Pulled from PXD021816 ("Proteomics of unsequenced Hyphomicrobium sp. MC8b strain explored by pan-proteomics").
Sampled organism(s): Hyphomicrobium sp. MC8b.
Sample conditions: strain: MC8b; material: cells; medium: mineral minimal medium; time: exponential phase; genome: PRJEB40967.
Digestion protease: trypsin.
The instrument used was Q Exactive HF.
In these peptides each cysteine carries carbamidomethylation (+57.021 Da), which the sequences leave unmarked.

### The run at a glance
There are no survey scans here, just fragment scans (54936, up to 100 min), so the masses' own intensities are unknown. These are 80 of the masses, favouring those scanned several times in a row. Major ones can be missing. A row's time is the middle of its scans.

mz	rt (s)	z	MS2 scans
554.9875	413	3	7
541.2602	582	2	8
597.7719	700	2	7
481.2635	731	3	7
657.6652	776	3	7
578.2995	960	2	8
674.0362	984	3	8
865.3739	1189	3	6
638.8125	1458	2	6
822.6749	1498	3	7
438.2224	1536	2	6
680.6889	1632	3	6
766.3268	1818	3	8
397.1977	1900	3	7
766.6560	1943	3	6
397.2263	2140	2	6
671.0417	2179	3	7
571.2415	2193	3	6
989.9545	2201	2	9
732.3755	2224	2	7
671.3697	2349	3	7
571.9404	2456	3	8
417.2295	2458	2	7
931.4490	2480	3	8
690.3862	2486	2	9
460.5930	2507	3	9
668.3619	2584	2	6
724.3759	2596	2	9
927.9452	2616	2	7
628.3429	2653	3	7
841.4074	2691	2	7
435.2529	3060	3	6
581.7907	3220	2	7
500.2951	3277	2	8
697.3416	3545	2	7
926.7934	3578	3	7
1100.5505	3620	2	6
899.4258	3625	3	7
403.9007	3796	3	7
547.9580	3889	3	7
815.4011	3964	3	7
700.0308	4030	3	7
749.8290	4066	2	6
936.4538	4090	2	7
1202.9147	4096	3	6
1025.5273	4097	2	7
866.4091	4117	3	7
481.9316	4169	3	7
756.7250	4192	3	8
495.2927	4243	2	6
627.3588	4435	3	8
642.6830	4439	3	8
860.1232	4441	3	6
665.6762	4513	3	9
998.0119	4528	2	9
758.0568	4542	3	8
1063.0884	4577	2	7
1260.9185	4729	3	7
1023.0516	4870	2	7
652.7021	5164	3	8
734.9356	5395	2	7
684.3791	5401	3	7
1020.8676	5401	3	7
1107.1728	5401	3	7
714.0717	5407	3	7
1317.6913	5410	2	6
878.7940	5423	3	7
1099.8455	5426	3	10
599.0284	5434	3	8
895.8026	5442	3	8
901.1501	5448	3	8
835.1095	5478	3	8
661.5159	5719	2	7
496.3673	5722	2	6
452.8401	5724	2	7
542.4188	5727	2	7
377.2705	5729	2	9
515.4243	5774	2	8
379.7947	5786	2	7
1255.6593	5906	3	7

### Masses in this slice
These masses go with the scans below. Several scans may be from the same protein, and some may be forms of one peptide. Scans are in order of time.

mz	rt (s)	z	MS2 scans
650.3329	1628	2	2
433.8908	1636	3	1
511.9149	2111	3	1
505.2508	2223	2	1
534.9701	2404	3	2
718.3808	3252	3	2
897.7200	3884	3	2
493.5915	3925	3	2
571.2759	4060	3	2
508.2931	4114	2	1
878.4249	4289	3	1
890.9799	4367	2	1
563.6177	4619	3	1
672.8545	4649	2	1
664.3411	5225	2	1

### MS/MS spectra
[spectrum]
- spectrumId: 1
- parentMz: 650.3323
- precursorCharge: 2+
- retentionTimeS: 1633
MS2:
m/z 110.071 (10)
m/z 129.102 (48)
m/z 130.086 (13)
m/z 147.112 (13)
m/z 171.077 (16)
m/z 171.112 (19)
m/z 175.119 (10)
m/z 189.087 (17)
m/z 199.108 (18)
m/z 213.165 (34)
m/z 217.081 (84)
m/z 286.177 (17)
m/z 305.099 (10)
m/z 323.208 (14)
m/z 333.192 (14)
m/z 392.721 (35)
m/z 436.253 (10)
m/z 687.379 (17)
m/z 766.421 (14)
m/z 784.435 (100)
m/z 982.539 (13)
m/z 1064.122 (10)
Peptide: TDTPTPPKEWK (prob. 0.99)
Protein: Succinate dehydrogenase iron-sulfur subunit (sdhB, N0BGM7, Hyphomicrobium denitrificans)
Identified fragments:
- 129.102: y1-H2O+
- 130.086: y1-NH3+
- 147.112: y1+
- 171.112: int(TP-CO)
- 189.087: a2+
- 199.108: int(TP)
- 217.081: b2+
- 323.208: int(PPK)
- 333.192: y2+
- 392.721: y6++
- 687.379: y5+
- 766.421: y6-H2O+
- 784.435: y6+
- 982.539: y8+

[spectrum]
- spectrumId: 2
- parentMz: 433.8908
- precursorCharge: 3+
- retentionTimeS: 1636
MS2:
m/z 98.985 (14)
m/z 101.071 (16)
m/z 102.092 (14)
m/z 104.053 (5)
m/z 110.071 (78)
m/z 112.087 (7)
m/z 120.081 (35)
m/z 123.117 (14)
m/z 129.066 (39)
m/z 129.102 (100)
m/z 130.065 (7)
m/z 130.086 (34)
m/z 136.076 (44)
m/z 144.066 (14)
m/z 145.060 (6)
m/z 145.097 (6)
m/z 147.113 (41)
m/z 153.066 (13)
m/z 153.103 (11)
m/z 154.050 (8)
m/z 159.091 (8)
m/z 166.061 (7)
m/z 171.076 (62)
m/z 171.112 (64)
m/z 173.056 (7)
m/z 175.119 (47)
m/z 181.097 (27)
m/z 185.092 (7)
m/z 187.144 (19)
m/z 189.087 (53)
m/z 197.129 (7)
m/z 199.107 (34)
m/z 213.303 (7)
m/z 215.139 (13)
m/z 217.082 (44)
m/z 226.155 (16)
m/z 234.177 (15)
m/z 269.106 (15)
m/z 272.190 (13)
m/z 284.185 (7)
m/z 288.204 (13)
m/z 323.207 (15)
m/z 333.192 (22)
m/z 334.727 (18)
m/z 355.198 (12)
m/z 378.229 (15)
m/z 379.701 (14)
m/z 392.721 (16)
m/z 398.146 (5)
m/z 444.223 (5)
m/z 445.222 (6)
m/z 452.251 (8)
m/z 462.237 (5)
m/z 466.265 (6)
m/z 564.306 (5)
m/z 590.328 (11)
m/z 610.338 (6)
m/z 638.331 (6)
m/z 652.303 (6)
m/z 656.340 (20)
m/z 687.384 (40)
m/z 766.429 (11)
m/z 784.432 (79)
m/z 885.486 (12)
The same neutral mass as scan 1, at another charge and at about the same time. Shared peaks include scan 1's b2+, y1+, y2+, y5+, y6+ and y6++.
Peptide: TDTPTPPKEWK (prob. 0.99)
Protein: Succinate dehydrogenase iron-sulfur subunit (sdhB, N0BGM7, Hyphomicrobium denitrificans)
Identified fragments:
- 129.102: y1-H2O+
- 130.086: y1-NH3+
- 147.113: y1+
- 159.091: immonium W
- 189.087: a2+
- 217.082: b2+
- 323.207: int(PPK)
- 333.192: y2+
- 355.198: int(PKE)
- 392.721: y6++
- 444.223: y3-H2O+
- 452.251: int(PPKE)
- 462.237: y3+
- 590.328: y4+
- 638.331: int(PPKEW)
- 687.384: y5+
- 766.429: y6-H2O+
- 784.432: y6+
- 885.486: y7+

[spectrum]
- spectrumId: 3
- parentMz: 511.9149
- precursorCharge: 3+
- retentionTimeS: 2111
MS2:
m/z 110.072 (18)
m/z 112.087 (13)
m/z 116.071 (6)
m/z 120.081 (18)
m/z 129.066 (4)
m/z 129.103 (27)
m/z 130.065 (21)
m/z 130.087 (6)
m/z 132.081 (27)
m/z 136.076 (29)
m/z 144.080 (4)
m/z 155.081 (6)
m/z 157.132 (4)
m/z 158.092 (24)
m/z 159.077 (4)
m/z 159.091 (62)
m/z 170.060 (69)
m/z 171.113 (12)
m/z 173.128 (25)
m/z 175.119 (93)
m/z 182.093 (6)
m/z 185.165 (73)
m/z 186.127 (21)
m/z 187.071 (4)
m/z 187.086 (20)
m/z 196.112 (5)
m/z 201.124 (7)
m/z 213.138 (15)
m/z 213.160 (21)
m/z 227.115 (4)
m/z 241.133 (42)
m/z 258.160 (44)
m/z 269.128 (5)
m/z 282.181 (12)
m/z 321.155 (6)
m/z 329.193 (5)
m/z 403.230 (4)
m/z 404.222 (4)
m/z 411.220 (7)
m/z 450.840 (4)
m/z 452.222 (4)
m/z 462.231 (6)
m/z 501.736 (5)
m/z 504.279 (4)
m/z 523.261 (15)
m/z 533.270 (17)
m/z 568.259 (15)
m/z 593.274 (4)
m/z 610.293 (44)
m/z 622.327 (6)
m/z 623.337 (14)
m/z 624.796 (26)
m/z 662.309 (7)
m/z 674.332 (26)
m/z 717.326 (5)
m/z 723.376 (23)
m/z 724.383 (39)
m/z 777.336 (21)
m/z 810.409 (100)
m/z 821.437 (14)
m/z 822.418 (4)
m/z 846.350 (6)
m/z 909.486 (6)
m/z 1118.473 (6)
Peptide: WVIDSRDEATGER (prob. 0.99)
Protein: Succinate dehydrogenase iron-sulfur subunit (sdhB, N0BGM7, Hyphomicrobium denitrificans)
Identified fragments:
- 112.087: immonium R-NH3
- 158.092: y1-NH3+
- 159.091: immonium W
- 175.119: y1+
- 258.160: a2+
- 462.231: y4+
- 501.736: y9-H2O++
- 533.270: y5+
- 568.259: y10++
- 624.796: y11++
- 662.309: y6+
- 674.332: y12++
- 777.336: y7+
- 1118.473: y10-NH3+

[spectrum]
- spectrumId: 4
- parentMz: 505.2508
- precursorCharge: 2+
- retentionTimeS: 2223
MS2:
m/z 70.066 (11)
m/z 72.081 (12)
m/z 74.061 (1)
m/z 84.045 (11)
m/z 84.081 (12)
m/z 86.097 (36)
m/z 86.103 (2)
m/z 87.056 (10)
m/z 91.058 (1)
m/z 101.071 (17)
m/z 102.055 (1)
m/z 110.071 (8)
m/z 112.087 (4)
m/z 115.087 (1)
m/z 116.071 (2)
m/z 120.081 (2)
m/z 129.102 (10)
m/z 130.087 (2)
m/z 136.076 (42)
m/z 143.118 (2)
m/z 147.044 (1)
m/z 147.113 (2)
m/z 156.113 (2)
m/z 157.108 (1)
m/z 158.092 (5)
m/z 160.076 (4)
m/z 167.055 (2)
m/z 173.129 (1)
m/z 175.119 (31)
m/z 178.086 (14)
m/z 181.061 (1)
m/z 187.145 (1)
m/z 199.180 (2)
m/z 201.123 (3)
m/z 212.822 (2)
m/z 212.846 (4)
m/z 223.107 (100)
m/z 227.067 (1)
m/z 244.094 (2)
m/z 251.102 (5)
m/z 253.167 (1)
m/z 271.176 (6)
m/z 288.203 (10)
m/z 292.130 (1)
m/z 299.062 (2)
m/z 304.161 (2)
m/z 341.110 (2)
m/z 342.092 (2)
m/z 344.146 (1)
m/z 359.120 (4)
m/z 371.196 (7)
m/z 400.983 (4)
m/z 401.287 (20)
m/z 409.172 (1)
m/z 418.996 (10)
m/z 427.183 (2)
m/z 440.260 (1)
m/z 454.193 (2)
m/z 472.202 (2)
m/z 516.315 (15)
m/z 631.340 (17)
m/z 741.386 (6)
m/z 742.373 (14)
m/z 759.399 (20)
Peptide: SYQDDIIR (prob. 0.99)
Protein: DUF2865 domain-containing protein (SAMN04488557_4135, A0A1I7NWR9, Hyphomicrobium facile)
Identified fragments:
- 84.045: immonium Q-NH3
- 86.097: immonium L/I
- 101.071: immonium Q
- 112.087: immonium R-NH3
- 136.076: immonium Y
- 157.108: y1-H2O+
- 158.092: y1-NH3+
- 175.119: y1+
- 223.107: a2+
- 244.094: int(QD)
- 251.102: b2+
- 271.176: y2-NH3+
- 288.203: y2+
- 292.130: int(YQ)
- 344.146: int(DDI)
- 359.120: int(QDD)
- 371.196: y6-H2O++
- 401.287: y3+
- 472.202: int(QDDI)
- 516.315: y4+
- 631.340: y5+
- 741.386: y6-H2O+
- 742.373: y6-NH3+
- 759.399: y6+

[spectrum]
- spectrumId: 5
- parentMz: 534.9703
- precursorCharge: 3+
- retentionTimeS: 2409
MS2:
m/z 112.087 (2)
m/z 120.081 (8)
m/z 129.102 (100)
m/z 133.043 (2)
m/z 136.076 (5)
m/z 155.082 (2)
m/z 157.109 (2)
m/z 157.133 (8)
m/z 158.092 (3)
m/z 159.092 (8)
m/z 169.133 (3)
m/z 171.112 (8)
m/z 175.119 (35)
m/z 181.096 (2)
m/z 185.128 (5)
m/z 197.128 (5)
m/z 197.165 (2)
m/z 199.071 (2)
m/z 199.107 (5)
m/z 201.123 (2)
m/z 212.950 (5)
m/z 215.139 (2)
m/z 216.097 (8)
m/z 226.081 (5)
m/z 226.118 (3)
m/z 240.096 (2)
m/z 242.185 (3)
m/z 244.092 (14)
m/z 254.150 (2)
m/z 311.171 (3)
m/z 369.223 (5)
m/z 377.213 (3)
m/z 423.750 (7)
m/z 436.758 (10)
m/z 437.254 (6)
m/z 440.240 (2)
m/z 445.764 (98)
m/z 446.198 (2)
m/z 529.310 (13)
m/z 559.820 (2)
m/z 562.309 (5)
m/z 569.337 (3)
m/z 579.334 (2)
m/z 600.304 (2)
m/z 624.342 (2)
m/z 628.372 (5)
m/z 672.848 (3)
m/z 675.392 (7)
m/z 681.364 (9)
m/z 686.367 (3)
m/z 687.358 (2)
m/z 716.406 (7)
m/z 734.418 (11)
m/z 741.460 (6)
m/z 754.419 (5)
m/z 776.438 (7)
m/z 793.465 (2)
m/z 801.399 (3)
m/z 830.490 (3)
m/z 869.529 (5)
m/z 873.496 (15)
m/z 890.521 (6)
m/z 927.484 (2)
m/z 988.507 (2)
Peptide: IKNEIDPTLTFRR (prob. 0.99)
Protein: Succinate dehydrogenase iron-sulfur subunit (sdhB, N0BGM7, Hyphomicrobium denitrificans)
Identified fragments:
- 112.087: immonium R-NH3
- 120.081: immonium F
- 157.109: y1-H2O+
- 158.092: y1-NH3+
- 171.112: int(PT-CO)
- 175.119: y1+
- 181.096: int(PT-H2O)
- 197.128: int(TL-H2O)
- 199.107: int(PT)
- 215.139: int(TL)
- 216.097: int(NE-CO)
- 226.081: int(NE-H2O)
- 242.185: b2+
- 244.092: int(NE)
- 436.758: y7-H2O++
- 437.254: y7-NH3++
- 445.764: y7++
- 559.820: y9++
- 562.309: y4-NH3+
- 579.334: y4+
- 624.342: y10++
- 672.848: y11-NH3++
- 675.392: y5-NH3+
- 681.364: y11++
- 716.406: int(PTLTFR)
- 776.438: y6-NH3+
- 793.465: y6+
- 873.496: y7-NH3+
- 890.521: y7+
- 988.507: y8-NH3+

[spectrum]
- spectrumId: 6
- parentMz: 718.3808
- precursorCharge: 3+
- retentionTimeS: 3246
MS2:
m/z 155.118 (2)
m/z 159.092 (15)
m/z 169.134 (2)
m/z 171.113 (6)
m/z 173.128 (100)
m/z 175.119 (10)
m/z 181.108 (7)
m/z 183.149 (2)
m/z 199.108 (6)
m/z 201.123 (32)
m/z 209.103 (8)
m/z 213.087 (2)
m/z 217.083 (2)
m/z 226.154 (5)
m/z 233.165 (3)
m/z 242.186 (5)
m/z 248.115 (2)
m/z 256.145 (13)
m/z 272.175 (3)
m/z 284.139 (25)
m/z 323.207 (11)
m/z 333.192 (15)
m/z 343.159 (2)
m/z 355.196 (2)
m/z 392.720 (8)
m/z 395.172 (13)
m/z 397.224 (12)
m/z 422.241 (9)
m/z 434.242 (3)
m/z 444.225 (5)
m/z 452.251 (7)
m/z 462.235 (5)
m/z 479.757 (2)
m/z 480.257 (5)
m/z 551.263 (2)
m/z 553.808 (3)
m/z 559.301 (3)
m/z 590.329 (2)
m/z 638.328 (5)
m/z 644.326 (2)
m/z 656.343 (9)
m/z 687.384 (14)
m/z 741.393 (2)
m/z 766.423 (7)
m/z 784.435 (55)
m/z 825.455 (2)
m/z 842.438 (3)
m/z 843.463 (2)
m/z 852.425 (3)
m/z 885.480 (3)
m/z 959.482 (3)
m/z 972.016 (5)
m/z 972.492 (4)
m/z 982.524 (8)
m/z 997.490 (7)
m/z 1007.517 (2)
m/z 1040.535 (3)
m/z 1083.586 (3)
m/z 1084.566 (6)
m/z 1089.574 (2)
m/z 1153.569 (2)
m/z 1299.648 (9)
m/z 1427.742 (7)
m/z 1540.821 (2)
Compared with scan 2, the neutral mass is about 853.47 Da heavier. Recurring here: that scan's y2+, y3+, y4+, y5+, y6+, y6++ and y7+.
Peptide: SIEPWLKTDTPTPPKEWK (prob. 0.99)
Protein: Succinate dehydrogenase iron-sulfur subunit (sdhB, N0BGM7, Hyphomicrobium denitrificans)
Identified fragments:
- 159.092: immonium W
- 171.113: int(TP-CO)
- 173.128: a2+
- 199.108: int(TP)
- 201.123: b2+
- 217.083: int(TD)
- 226.154: int(PK)
- 242.186: int(LK)
- 256.145: int(PW-CO)
- 284.139: int(PW)
- 323.207: int(PPK)
- 333.192: y2+
- 355.196: int(PKE)
- 392.720: y6++
- 397.224: int(PWL)
- 434.242: y7-H2O++
- 444.225: y3-H2O+
- 452.251: int(PPKE)
- 462.235: y3+
- 590.329: y4+
- 638.328: int(PPKEW)
- 687.384: y5+
- 741.393: int(PWLKTD)
- 766.423: y6-H2O+
- 784.435: y6+
- 885.480: y7+
- 982.524: y8+
- 1083.586: y9+
- 1299.648: y11+
- 1427.742: y12+
- 1540.821: y13+

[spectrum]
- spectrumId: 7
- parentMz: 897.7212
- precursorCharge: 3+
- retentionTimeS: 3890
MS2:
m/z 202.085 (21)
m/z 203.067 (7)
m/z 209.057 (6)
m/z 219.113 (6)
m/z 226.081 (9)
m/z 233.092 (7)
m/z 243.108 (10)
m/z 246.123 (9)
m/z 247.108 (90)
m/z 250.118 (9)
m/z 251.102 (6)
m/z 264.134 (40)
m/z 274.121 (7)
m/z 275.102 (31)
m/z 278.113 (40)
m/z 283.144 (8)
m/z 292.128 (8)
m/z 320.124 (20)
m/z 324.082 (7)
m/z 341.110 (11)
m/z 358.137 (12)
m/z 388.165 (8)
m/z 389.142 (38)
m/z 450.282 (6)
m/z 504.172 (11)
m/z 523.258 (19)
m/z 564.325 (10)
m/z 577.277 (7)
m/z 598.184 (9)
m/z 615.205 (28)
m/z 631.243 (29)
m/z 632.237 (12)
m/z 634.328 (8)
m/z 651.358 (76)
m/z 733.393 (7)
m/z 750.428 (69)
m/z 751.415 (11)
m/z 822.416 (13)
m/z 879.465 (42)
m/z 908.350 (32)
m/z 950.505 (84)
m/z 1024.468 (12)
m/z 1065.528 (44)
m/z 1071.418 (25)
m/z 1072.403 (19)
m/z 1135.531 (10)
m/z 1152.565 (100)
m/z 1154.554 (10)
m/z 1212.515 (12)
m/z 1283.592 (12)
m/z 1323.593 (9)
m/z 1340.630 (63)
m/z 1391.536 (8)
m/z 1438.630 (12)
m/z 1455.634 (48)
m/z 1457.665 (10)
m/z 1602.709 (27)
Peptide: QYNQDYNYFDGMSDAEVNSFRK (prob. 0.99)
Identified fragments:
- 203.067: int(SD)
- 243.108: int(NQ)
- 250.118: int(YN-CO)
- 264.134: a2+
- 274.121: b2-H2O+
- 275.102: b2-NH3+
- 278.113: int(YN)
- 292.128: b2+
- 320.124: int(FDG)
- 358.137: int(NQD)
- 388.165: b3-H2O+
- 389.142: b3-NH3+
- 450.282: y3+
- 631.243: b5-H2O+
- 632.237: b5-NH3+
- 634.328: y5-NH3+
- 651.358: y5+
- 733.393: y6-NH3+
- 750.428: y6+
- 879.465: y7+
- 908.350: b7-H2O+
- 950.505: y8+
- 1065.528: y9+
- 1071.418: b8-H2O+
- 1072.403: b8-NH3+
- 1135.531: y10-NH3+
- 1152.565: y10+
- 1283.592: y11+
- 1323.593: y12-NH3+
- 1340.630: y12+
- 1391.536: b11-NH3+
- 1438.630: y13-NH3+
- 1455.634: y13+
- 1602.709: y14+

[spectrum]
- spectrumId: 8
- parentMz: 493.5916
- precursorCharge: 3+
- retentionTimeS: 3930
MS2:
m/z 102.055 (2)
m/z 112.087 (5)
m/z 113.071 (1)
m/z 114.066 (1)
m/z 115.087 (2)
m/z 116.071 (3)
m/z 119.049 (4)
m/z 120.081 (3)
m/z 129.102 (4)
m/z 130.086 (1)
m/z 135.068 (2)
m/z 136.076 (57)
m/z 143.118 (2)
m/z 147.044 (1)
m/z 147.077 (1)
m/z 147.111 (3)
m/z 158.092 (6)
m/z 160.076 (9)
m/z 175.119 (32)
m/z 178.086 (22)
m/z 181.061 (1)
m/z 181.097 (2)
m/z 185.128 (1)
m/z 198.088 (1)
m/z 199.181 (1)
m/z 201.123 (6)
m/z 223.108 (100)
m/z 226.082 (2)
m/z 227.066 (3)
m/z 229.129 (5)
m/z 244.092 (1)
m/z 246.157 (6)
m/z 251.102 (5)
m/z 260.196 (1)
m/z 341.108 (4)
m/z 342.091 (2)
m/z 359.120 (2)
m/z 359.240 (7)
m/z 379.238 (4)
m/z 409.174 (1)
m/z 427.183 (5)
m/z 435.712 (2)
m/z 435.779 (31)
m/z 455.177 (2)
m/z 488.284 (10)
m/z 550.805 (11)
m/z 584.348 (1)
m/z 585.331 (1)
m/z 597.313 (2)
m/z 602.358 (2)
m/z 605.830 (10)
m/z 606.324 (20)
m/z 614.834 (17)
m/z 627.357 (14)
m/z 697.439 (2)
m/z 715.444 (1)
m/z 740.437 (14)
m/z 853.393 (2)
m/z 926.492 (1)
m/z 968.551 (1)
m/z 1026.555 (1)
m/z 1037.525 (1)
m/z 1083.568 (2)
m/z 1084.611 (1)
Peptide: SYQDDIIRELAR (prob. 0.99)
Protein: DUF2865 domain-containing protein (SAMN04488557_4135, A0A1I7NWR9, Hyphomicrobium facile)
Identified fragments:
- 102.055: immonium E
- 112.087: immonium R-NH3
- 136.076: immonium Y
- 158.092: y1-NH3+
- 175.119: y1+
- 185.128: int(LA)
- 223.108: a2+
- 229.129: y2-NH3+
- 244.092: int(QD)
- 246.157: y2+
- 251.102: b2+
- 359.120: int(QDD)
- 359.240: y3+
- 379.238: y6++
- 435.779: y7++
- 488.284: y4+
- 550.805: y9++
- 605.830: y10-H2O++
- 606.324: y10-NH3++
- 614.834: y10++
- 627.357: y5-NH3+
- 740.437: y6-NH3+
- 968.551: y8-NH3+
- 1083.568: y9-NH3+

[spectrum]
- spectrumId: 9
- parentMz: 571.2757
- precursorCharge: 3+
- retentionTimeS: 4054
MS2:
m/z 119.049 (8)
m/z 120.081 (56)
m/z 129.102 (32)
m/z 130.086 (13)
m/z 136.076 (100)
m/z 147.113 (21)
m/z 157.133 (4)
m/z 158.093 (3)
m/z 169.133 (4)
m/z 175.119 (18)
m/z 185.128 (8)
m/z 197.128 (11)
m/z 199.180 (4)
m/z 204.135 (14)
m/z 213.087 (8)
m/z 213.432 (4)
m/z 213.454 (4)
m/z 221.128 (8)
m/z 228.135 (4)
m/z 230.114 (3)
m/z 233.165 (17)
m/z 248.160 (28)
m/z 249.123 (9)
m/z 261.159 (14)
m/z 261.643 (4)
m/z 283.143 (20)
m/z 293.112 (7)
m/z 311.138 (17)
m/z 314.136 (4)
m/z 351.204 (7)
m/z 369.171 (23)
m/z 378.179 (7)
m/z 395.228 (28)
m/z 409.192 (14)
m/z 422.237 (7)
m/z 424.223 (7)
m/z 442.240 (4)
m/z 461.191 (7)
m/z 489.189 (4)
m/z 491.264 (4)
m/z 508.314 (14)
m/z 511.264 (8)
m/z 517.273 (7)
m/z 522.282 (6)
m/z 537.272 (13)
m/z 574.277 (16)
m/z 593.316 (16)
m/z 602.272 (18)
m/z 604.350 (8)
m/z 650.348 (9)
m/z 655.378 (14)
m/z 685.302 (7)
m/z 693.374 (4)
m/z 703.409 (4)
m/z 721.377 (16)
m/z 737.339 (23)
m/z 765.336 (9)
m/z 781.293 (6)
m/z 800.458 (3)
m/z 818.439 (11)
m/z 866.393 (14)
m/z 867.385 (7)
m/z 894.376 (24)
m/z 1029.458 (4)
Peptide: LDRGCYEYFLFTK (prob. 0.99)
Protein: DUF2865 domain-containing protein (SAMN04488557_4135, A0A1I7NWR9, Hyphomicrobium facile)
Identified fragments:
- 120.081: immonium F
- 129.102: y1-H2O+
- 130.086: y1-NH3+
- 136.076: immonium Y
- 147.113: y1+
- 221.128: int(FT-CO)
- 233.165: int(FL-CO)
- 248.160: y2+
- 249.123: int(FT)
- 261.159: int(FL)
- 283.143: int(YF-CO)
- 293.112: int(YE)
- 311.138: int(YF)
- 395.228: y3+
- 424.223: b4-H2O+
- 442.240: b4+
- 489.189: int(DRGC)
- 508.314: y4+
- 574.277: a5+
- 602.272: b5+
- 655.378: y5+
- 737.339: a6+
- 765.336: b6+
- 818.439: y6+
- 894.376: b7+

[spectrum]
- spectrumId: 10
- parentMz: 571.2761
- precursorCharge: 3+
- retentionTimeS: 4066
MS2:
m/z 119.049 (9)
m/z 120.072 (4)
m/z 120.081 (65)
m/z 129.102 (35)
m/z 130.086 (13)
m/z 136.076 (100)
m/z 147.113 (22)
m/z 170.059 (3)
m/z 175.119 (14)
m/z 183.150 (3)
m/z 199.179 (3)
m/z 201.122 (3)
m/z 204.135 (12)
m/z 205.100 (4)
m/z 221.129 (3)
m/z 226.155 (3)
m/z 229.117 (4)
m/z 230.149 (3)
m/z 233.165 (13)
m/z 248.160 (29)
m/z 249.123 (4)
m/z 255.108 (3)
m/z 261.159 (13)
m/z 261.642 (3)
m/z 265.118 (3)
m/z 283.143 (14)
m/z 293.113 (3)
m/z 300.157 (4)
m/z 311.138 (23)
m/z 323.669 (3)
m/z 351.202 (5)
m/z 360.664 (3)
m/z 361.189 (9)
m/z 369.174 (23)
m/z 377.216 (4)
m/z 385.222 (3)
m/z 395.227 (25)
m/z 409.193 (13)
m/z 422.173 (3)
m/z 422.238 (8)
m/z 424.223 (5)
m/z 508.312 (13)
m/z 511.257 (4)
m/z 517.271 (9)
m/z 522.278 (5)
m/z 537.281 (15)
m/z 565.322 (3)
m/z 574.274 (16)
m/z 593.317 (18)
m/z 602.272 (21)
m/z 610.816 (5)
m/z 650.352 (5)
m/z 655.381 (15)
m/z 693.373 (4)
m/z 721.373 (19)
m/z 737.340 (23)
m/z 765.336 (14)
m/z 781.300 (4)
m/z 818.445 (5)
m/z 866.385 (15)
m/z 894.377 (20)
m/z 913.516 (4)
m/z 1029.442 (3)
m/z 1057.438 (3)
Same precursor as scan 9 and at about the same time. The peaks in common include that scan's b6+, b7+, y1+, y2+, y3+, y4+, y5+ and y6+.
Peptide: LDRGCYEYFLFTK (prob. 0.99)
Protein: DUF2865 domain-containing protein (SAMN04488557_4135, A0A1I7NWR9, Hyphomicrobium facile)
Identified fragments:
- 120.081: immonium F
- 129.102: y1-H2O+
- 130.086: y1-NH3+
- 136.076: immonium Y
- 147.113: y1+
- 201.122: a2+
- 221.129: int(FT-CO)
- 229.117: b2+
- 230.149: y2-H2O+
- 233.165: int(FL-CO)
- 248.160: y2+
- 249.123: int(FT)
- 261.159: int(FL)
- 265.118: int(YE-CO)
- 283.143: int(YF-CO)
- 293.113: int(YE)
- 311.138: int(YF)
- 377.216: y3-H2O+
- 385.222: b3+
- 395.227: y3+
- 424.223: int(YFL)
- 508.312: y4+
- 574.274: a5+
- 602.272: b5+
- 655.381: y5+
- 737.340: a6+
- 765.336: b6+
- 818.445: y6+
- 866.385: a7+
- 894.377: b7+
- 1029.442: a8+
- 1057.438: b8+

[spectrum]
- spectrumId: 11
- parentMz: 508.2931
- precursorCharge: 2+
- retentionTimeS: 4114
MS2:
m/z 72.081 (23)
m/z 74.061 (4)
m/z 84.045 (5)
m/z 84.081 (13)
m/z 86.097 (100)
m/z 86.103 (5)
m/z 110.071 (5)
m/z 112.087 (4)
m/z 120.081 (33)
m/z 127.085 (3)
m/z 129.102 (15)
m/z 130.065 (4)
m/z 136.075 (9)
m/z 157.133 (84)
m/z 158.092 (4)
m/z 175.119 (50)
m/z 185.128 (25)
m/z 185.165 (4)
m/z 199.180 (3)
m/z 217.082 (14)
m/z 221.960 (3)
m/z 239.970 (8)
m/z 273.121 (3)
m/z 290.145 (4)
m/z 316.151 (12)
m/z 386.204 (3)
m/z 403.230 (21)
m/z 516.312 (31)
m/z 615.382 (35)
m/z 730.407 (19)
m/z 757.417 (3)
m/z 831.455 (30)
Peptide: ALTDVLLDR (prob. 0.99)
Protein: 5-aminolevulinate synthase (SAMN04488557_1929, A0A1I7NF81, Hyphomicrobium facile)
Identified fragments:
- 72.081: immonium V
- 74.061: immonium T
- 86.097: immonium L/I
- 112.087: immonium R-NH3
- 157.133: a2+
- 158.092: y1-NH3+
- 175.119: y1+
- 185.128: b2+
- 217.082: int(TD)
- 273.121: y2-NH3+
- 290.145: y2+
- 316.151: int(TDV)
- 386.204: y3-NH3+
- 403.230: y3+
- 516.312: y4+
- 615.382: y5+
- 730.407: y6+
- 831.455: y7+

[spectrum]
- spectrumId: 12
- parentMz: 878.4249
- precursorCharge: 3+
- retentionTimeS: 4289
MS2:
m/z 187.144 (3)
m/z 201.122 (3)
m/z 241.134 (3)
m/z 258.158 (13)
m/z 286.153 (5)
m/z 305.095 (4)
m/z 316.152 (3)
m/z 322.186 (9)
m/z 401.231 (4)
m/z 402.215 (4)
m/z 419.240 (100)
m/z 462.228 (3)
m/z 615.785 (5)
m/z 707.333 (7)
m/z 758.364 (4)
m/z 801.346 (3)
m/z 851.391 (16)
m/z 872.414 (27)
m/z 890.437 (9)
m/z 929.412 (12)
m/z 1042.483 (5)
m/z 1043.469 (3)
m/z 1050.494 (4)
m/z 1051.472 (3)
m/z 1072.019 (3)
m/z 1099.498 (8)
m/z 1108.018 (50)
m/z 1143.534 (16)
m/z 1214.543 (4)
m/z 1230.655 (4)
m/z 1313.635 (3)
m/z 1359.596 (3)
Peptide: WVIDSRDEATGERLDNLEDPFR (prob. 0.90)
Protein: Succinate dehydrogenase iron-sulfur subunit (sdhB, N0BGM7, Hyphomicrobium denitrificans)
Identified fragments:
- 258.158: a2+
- 286.153: b2+
- 322.186: y2+
- 402.215: y3-NH3+
- 419.240: y3+
- 615.785: b11++
- 758.364: b13++
- 872.414: b7+
- 890.437: y7+
- 1050.494: b18++
- 1099.498: b19-NH3++
- 1108.018: b19++
- 1359.596: b12+

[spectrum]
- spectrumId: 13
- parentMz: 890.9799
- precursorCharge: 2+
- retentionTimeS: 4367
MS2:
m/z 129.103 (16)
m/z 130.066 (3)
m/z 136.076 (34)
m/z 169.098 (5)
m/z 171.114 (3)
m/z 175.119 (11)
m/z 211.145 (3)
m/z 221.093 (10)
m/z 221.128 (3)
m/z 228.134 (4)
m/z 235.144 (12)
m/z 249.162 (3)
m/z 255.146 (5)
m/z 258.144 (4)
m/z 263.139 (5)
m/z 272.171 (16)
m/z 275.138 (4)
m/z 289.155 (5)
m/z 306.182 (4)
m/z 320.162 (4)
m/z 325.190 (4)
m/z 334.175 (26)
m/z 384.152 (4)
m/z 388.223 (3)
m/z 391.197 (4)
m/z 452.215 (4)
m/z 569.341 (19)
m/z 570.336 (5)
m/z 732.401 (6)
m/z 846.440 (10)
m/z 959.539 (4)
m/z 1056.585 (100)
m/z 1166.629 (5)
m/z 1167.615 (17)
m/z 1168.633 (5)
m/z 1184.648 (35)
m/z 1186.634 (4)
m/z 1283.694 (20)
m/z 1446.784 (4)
Peptide: YGIYVQPINYPTVPR with an M+1 precursor (prob. 0.99)
Protein: 5-aminolevulinate synthase (SAMN04488557_1929, A0A1I7NF81, Hyphomicrobium facile)
Identified fragments:
- 136.076: immonium Y
- 171.114: int(GI)
- 175.119: y1+
- 211.145: int(PI)
- 221.093: b2+
- 228.134: int(VQ)
- 235.144: int(YV-CO)
- 255.146: y2-NH3+
- 263.139: int(YV)
- 272.171: y2+
- 306.182: a3+
- 325.190: int(VQP)
- 334.175: b3+
- 391.197: int(YVQ)
- 569.341: y5+
- 732.401: y6+
- 846.440: y7+
- 959.539: y8+
- 1056.585: y9+
- 1166.629: y10-H2O+
- 1167.615: y10-NH3+
- 1184.648: y10+
- 1283.694: y11+
- 1446.784: y12+

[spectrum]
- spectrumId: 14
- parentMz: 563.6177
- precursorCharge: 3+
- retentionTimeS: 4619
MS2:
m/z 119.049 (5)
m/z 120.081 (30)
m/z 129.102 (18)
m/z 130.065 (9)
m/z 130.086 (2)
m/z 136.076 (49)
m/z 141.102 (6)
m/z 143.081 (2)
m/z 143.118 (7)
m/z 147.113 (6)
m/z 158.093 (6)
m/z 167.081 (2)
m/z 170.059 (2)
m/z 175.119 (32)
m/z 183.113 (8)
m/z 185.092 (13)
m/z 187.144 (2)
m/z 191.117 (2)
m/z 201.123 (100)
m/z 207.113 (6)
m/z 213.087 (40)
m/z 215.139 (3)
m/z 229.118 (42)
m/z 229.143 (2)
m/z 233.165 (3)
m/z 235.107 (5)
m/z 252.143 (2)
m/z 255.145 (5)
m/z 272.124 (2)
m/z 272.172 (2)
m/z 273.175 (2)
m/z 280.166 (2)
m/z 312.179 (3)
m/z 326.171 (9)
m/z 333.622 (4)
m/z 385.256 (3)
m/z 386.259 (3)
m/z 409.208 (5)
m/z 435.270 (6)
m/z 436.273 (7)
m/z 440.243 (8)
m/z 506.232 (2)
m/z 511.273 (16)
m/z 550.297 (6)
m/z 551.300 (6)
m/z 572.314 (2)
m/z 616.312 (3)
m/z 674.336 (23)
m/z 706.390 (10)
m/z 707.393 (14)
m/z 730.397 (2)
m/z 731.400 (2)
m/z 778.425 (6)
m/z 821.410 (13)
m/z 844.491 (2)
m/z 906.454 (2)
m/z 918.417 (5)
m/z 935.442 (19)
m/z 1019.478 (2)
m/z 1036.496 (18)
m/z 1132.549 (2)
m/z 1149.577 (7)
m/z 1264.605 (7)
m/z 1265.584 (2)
Peptide: DLVPDLTNFYAQHR (prob. 0.99)
Protein: Succinate dehydrogenase iron-sulfur subunit (sdhB, N0BGM7, Hyphomicrobium denitrificans)
Identified fragments:
- 120.081: immonium F
- 136.076: immonium Y
- 158.093: y1-NH3+
- 175.119: y1+
- 185.092: int(PD-CO)
- 187.144: int(LT-CO)
- 201.123: a2+
- 207.113: int(YA-CO)
- 213.087: int(PD)
- 215.139: int(LT)
- 229.118: b2+
- 235.107: int(YA)
- 312.179: y2+
- 326.171: int(PDL)
- 511.273: y4+
- 674.336: y5+
- 821.410: y6+
- 918.417: y7-NH3+
- 935.442: y7+
- 1036.496: y8+
- 1132.549: y9-NH3+
- 1149.577: y9+
- 1264.605: y10+

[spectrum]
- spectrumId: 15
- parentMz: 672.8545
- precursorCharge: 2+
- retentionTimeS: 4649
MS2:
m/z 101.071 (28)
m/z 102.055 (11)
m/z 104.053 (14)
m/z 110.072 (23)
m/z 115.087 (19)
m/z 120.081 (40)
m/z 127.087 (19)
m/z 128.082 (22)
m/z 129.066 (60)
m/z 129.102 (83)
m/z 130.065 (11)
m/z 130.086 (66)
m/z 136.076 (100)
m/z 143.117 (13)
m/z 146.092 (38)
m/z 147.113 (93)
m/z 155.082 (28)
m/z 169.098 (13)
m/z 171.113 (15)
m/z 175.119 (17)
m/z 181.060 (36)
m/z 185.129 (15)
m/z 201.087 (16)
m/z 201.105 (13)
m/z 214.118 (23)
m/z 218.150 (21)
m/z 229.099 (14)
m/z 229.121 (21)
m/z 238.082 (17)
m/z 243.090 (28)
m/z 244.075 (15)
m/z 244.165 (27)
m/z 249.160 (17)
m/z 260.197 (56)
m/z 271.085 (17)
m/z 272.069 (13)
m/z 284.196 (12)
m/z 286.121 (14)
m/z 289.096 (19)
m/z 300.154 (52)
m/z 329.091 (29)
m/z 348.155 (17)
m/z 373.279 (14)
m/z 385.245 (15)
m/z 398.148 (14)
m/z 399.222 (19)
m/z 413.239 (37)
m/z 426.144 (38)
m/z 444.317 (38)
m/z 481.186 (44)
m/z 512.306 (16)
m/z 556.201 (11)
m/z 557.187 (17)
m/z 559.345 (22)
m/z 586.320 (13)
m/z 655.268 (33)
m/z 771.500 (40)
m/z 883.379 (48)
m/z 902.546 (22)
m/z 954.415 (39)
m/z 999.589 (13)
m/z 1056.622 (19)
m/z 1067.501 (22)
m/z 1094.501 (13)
Peptide: QCGPMVLDALIK (prob. 0.99)
Protein: Succinate dehydrogenase iron-sulfur subunit (sdhB, N0BGM7, Hyphomicrobium denitrificans)
Identified fragments:
- 101.071: a1+
- 104.053: immonium M
- 127.087: int(GP-CO)
- 129.102: y1-H2O+
- 130.086: y1-NH3+
- 147.113: y1+
- 155.082: int(GP)
- 185.129: int(AL)
- 201.105: int(PM-CO)
- 229.099: int(PM)
- 260.197: y2+
- 271.085: b2-H2O+
- 272.069: b2-NH3+
- 286.121: int(GPM)
- 289.096: b2+
- 300.154: int(LDA)
- 329.091: b3-NH3+
- 373.279: y3+
- 399.222: int(VLDA)
- 413.239: int(LDAL)
- 426.144: b4-NH3+
- 444.317: y4+
- 556.201: b5-H2O+
- 557.187: b5-NH3+
- 559.345: y5+
- 655.268: b6-H2O+
- 771.500: y7+
- 883.379: b8-H2O+
- 902.546: y8+
- 954.415: b9-H2O+
- 999.589: y9+
- 1067.501: b10-H2O+

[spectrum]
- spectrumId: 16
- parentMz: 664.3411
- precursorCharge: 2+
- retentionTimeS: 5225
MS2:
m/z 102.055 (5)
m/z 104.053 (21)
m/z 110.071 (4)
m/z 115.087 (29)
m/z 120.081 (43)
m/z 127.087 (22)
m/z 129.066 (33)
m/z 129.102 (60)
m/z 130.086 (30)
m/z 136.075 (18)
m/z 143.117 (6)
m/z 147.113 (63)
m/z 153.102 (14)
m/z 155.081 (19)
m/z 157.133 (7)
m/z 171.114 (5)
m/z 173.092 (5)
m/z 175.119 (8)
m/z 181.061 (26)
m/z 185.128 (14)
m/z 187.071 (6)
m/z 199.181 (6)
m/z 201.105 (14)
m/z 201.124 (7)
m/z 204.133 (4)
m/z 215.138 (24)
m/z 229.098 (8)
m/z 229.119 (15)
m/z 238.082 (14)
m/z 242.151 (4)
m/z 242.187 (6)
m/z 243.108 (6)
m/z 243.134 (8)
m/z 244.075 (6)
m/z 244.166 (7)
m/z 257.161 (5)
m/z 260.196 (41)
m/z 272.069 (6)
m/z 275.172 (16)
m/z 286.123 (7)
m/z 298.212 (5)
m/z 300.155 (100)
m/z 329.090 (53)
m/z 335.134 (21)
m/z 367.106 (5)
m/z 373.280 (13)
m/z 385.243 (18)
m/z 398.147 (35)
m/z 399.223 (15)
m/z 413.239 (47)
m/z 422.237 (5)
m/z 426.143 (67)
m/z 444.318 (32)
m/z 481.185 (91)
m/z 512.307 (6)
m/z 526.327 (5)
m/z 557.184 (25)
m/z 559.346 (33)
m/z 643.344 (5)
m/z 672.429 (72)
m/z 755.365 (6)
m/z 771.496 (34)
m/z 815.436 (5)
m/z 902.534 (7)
Relative to scan 15, the neutral mass is about 17.03 Da lighter. The peaks in common include that scan's y1+, y2+, y3+, y4+, y5+, y7+ and y8+. Shifted by that mass: that scan's b2+ to 272.069.
Peptide: [Gln->pyro-Glu]-QCGPMVLDALIK (prob. 0.99)
Protein: Succinate dehydrogenase iron-sulfur subunit (sdhB, N0BGM7, Hyphomicrobium denitrificans)
Identified fragments:
- 104.053: immonium M
- 129.102: y1-H2O+
- 130.086: y1-NH3+
- 147.113: y1+
- 242.187: y2-H2O+
- 244.075: a2+
- 260.196: y2+
- 272.069: b2+
- 286.123: int(GPM)
- 298.212: int(ALI)
- 300.155: int(LDA)
- 329.090: b3+
- 373.280: y3+
- 398.147: a4+
- 399.223: int(VLDA)
- 413.239: int(LDAL)
- 426.143: b4+
- 444.318: y4+
- 557.184: b5+
- 559.346: y5+
- 672.429: y6+
- 771.496: y7+
- 902.534: y8+

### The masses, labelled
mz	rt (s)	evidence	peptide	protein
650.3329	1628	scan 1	TDTPTPPKEWK	sdhB
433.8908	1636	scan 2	TDTPTPPKEWK	sdhB
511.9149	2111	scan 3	WVIDSRDEATGER	sdhB
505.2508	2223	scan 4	SYQDDIIR	DUF2865 domain-containing protein (A0A1I7NWR9)
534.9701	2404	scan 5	IKNEIDPTLTFRR	sdhB
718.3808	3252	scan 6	SIEPWLKTDTPTPPKEWK	sdhB
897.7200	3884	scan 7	QYNQDYNYFDGMSDAEVNSFRK	-
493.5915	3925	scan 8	SYQDDIIRELAR	DUF2865 domain-containing protein (A0A1I7NWR9)
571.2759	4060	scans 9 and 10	LDRGCYEYFLFTK	DUF2865 domain-containing protein (A0A1I7NWR9)
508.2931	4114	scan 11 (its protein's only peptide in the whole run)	ALTDVLLDR	5-aminolevulinate synthase (A0A1I7NF81) (rests on one peptide)
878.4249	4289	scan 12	WVIDSRDEATGERLDNLEDPFR	sdhB
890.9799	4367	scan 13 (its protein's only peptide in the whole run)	YGIYVQPINYPTVPR with an M+1 precursor	5-aminolevulinate synthase (A0A1I7NF81) (rests on one peptide)
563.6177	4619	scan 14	DLVPDLTNFYAQHR	sdhB
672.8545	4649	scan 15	QCGPMVLDALIK	sdhB
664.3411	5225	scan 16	[Gln->pyro-Glu]-QCGPMVLDALIK	sdhB

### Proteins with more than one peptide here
- Scans 1, 2, 3, 5, 6, 12, 14, 15 and 16: 7 peptides of Succinate dehydrogenase iron-sulfur subunit (sdhB, N0BGM7, Hyphomicrobium denitrificans). These scans cover residues 54-78, 124-155 and 202-223 of its 259 residues.
- Scans 4, 8, 9 and 10: 3 peptides of DUF2865 domain-containing protein (SAMN04488557_4135, A0A1I7NWR9, Hyphomicrobium facile). These scans cover residues 169-181 and 220-231 of its 426 residues.
- Scans 11 and 13: 2 peptides of 5-aminolevulinate synthase (SAMN04488557_1929, A0A1I7NF81, Hyphomicrobium facile). These scans cover residues 354-377 of its 422 residues.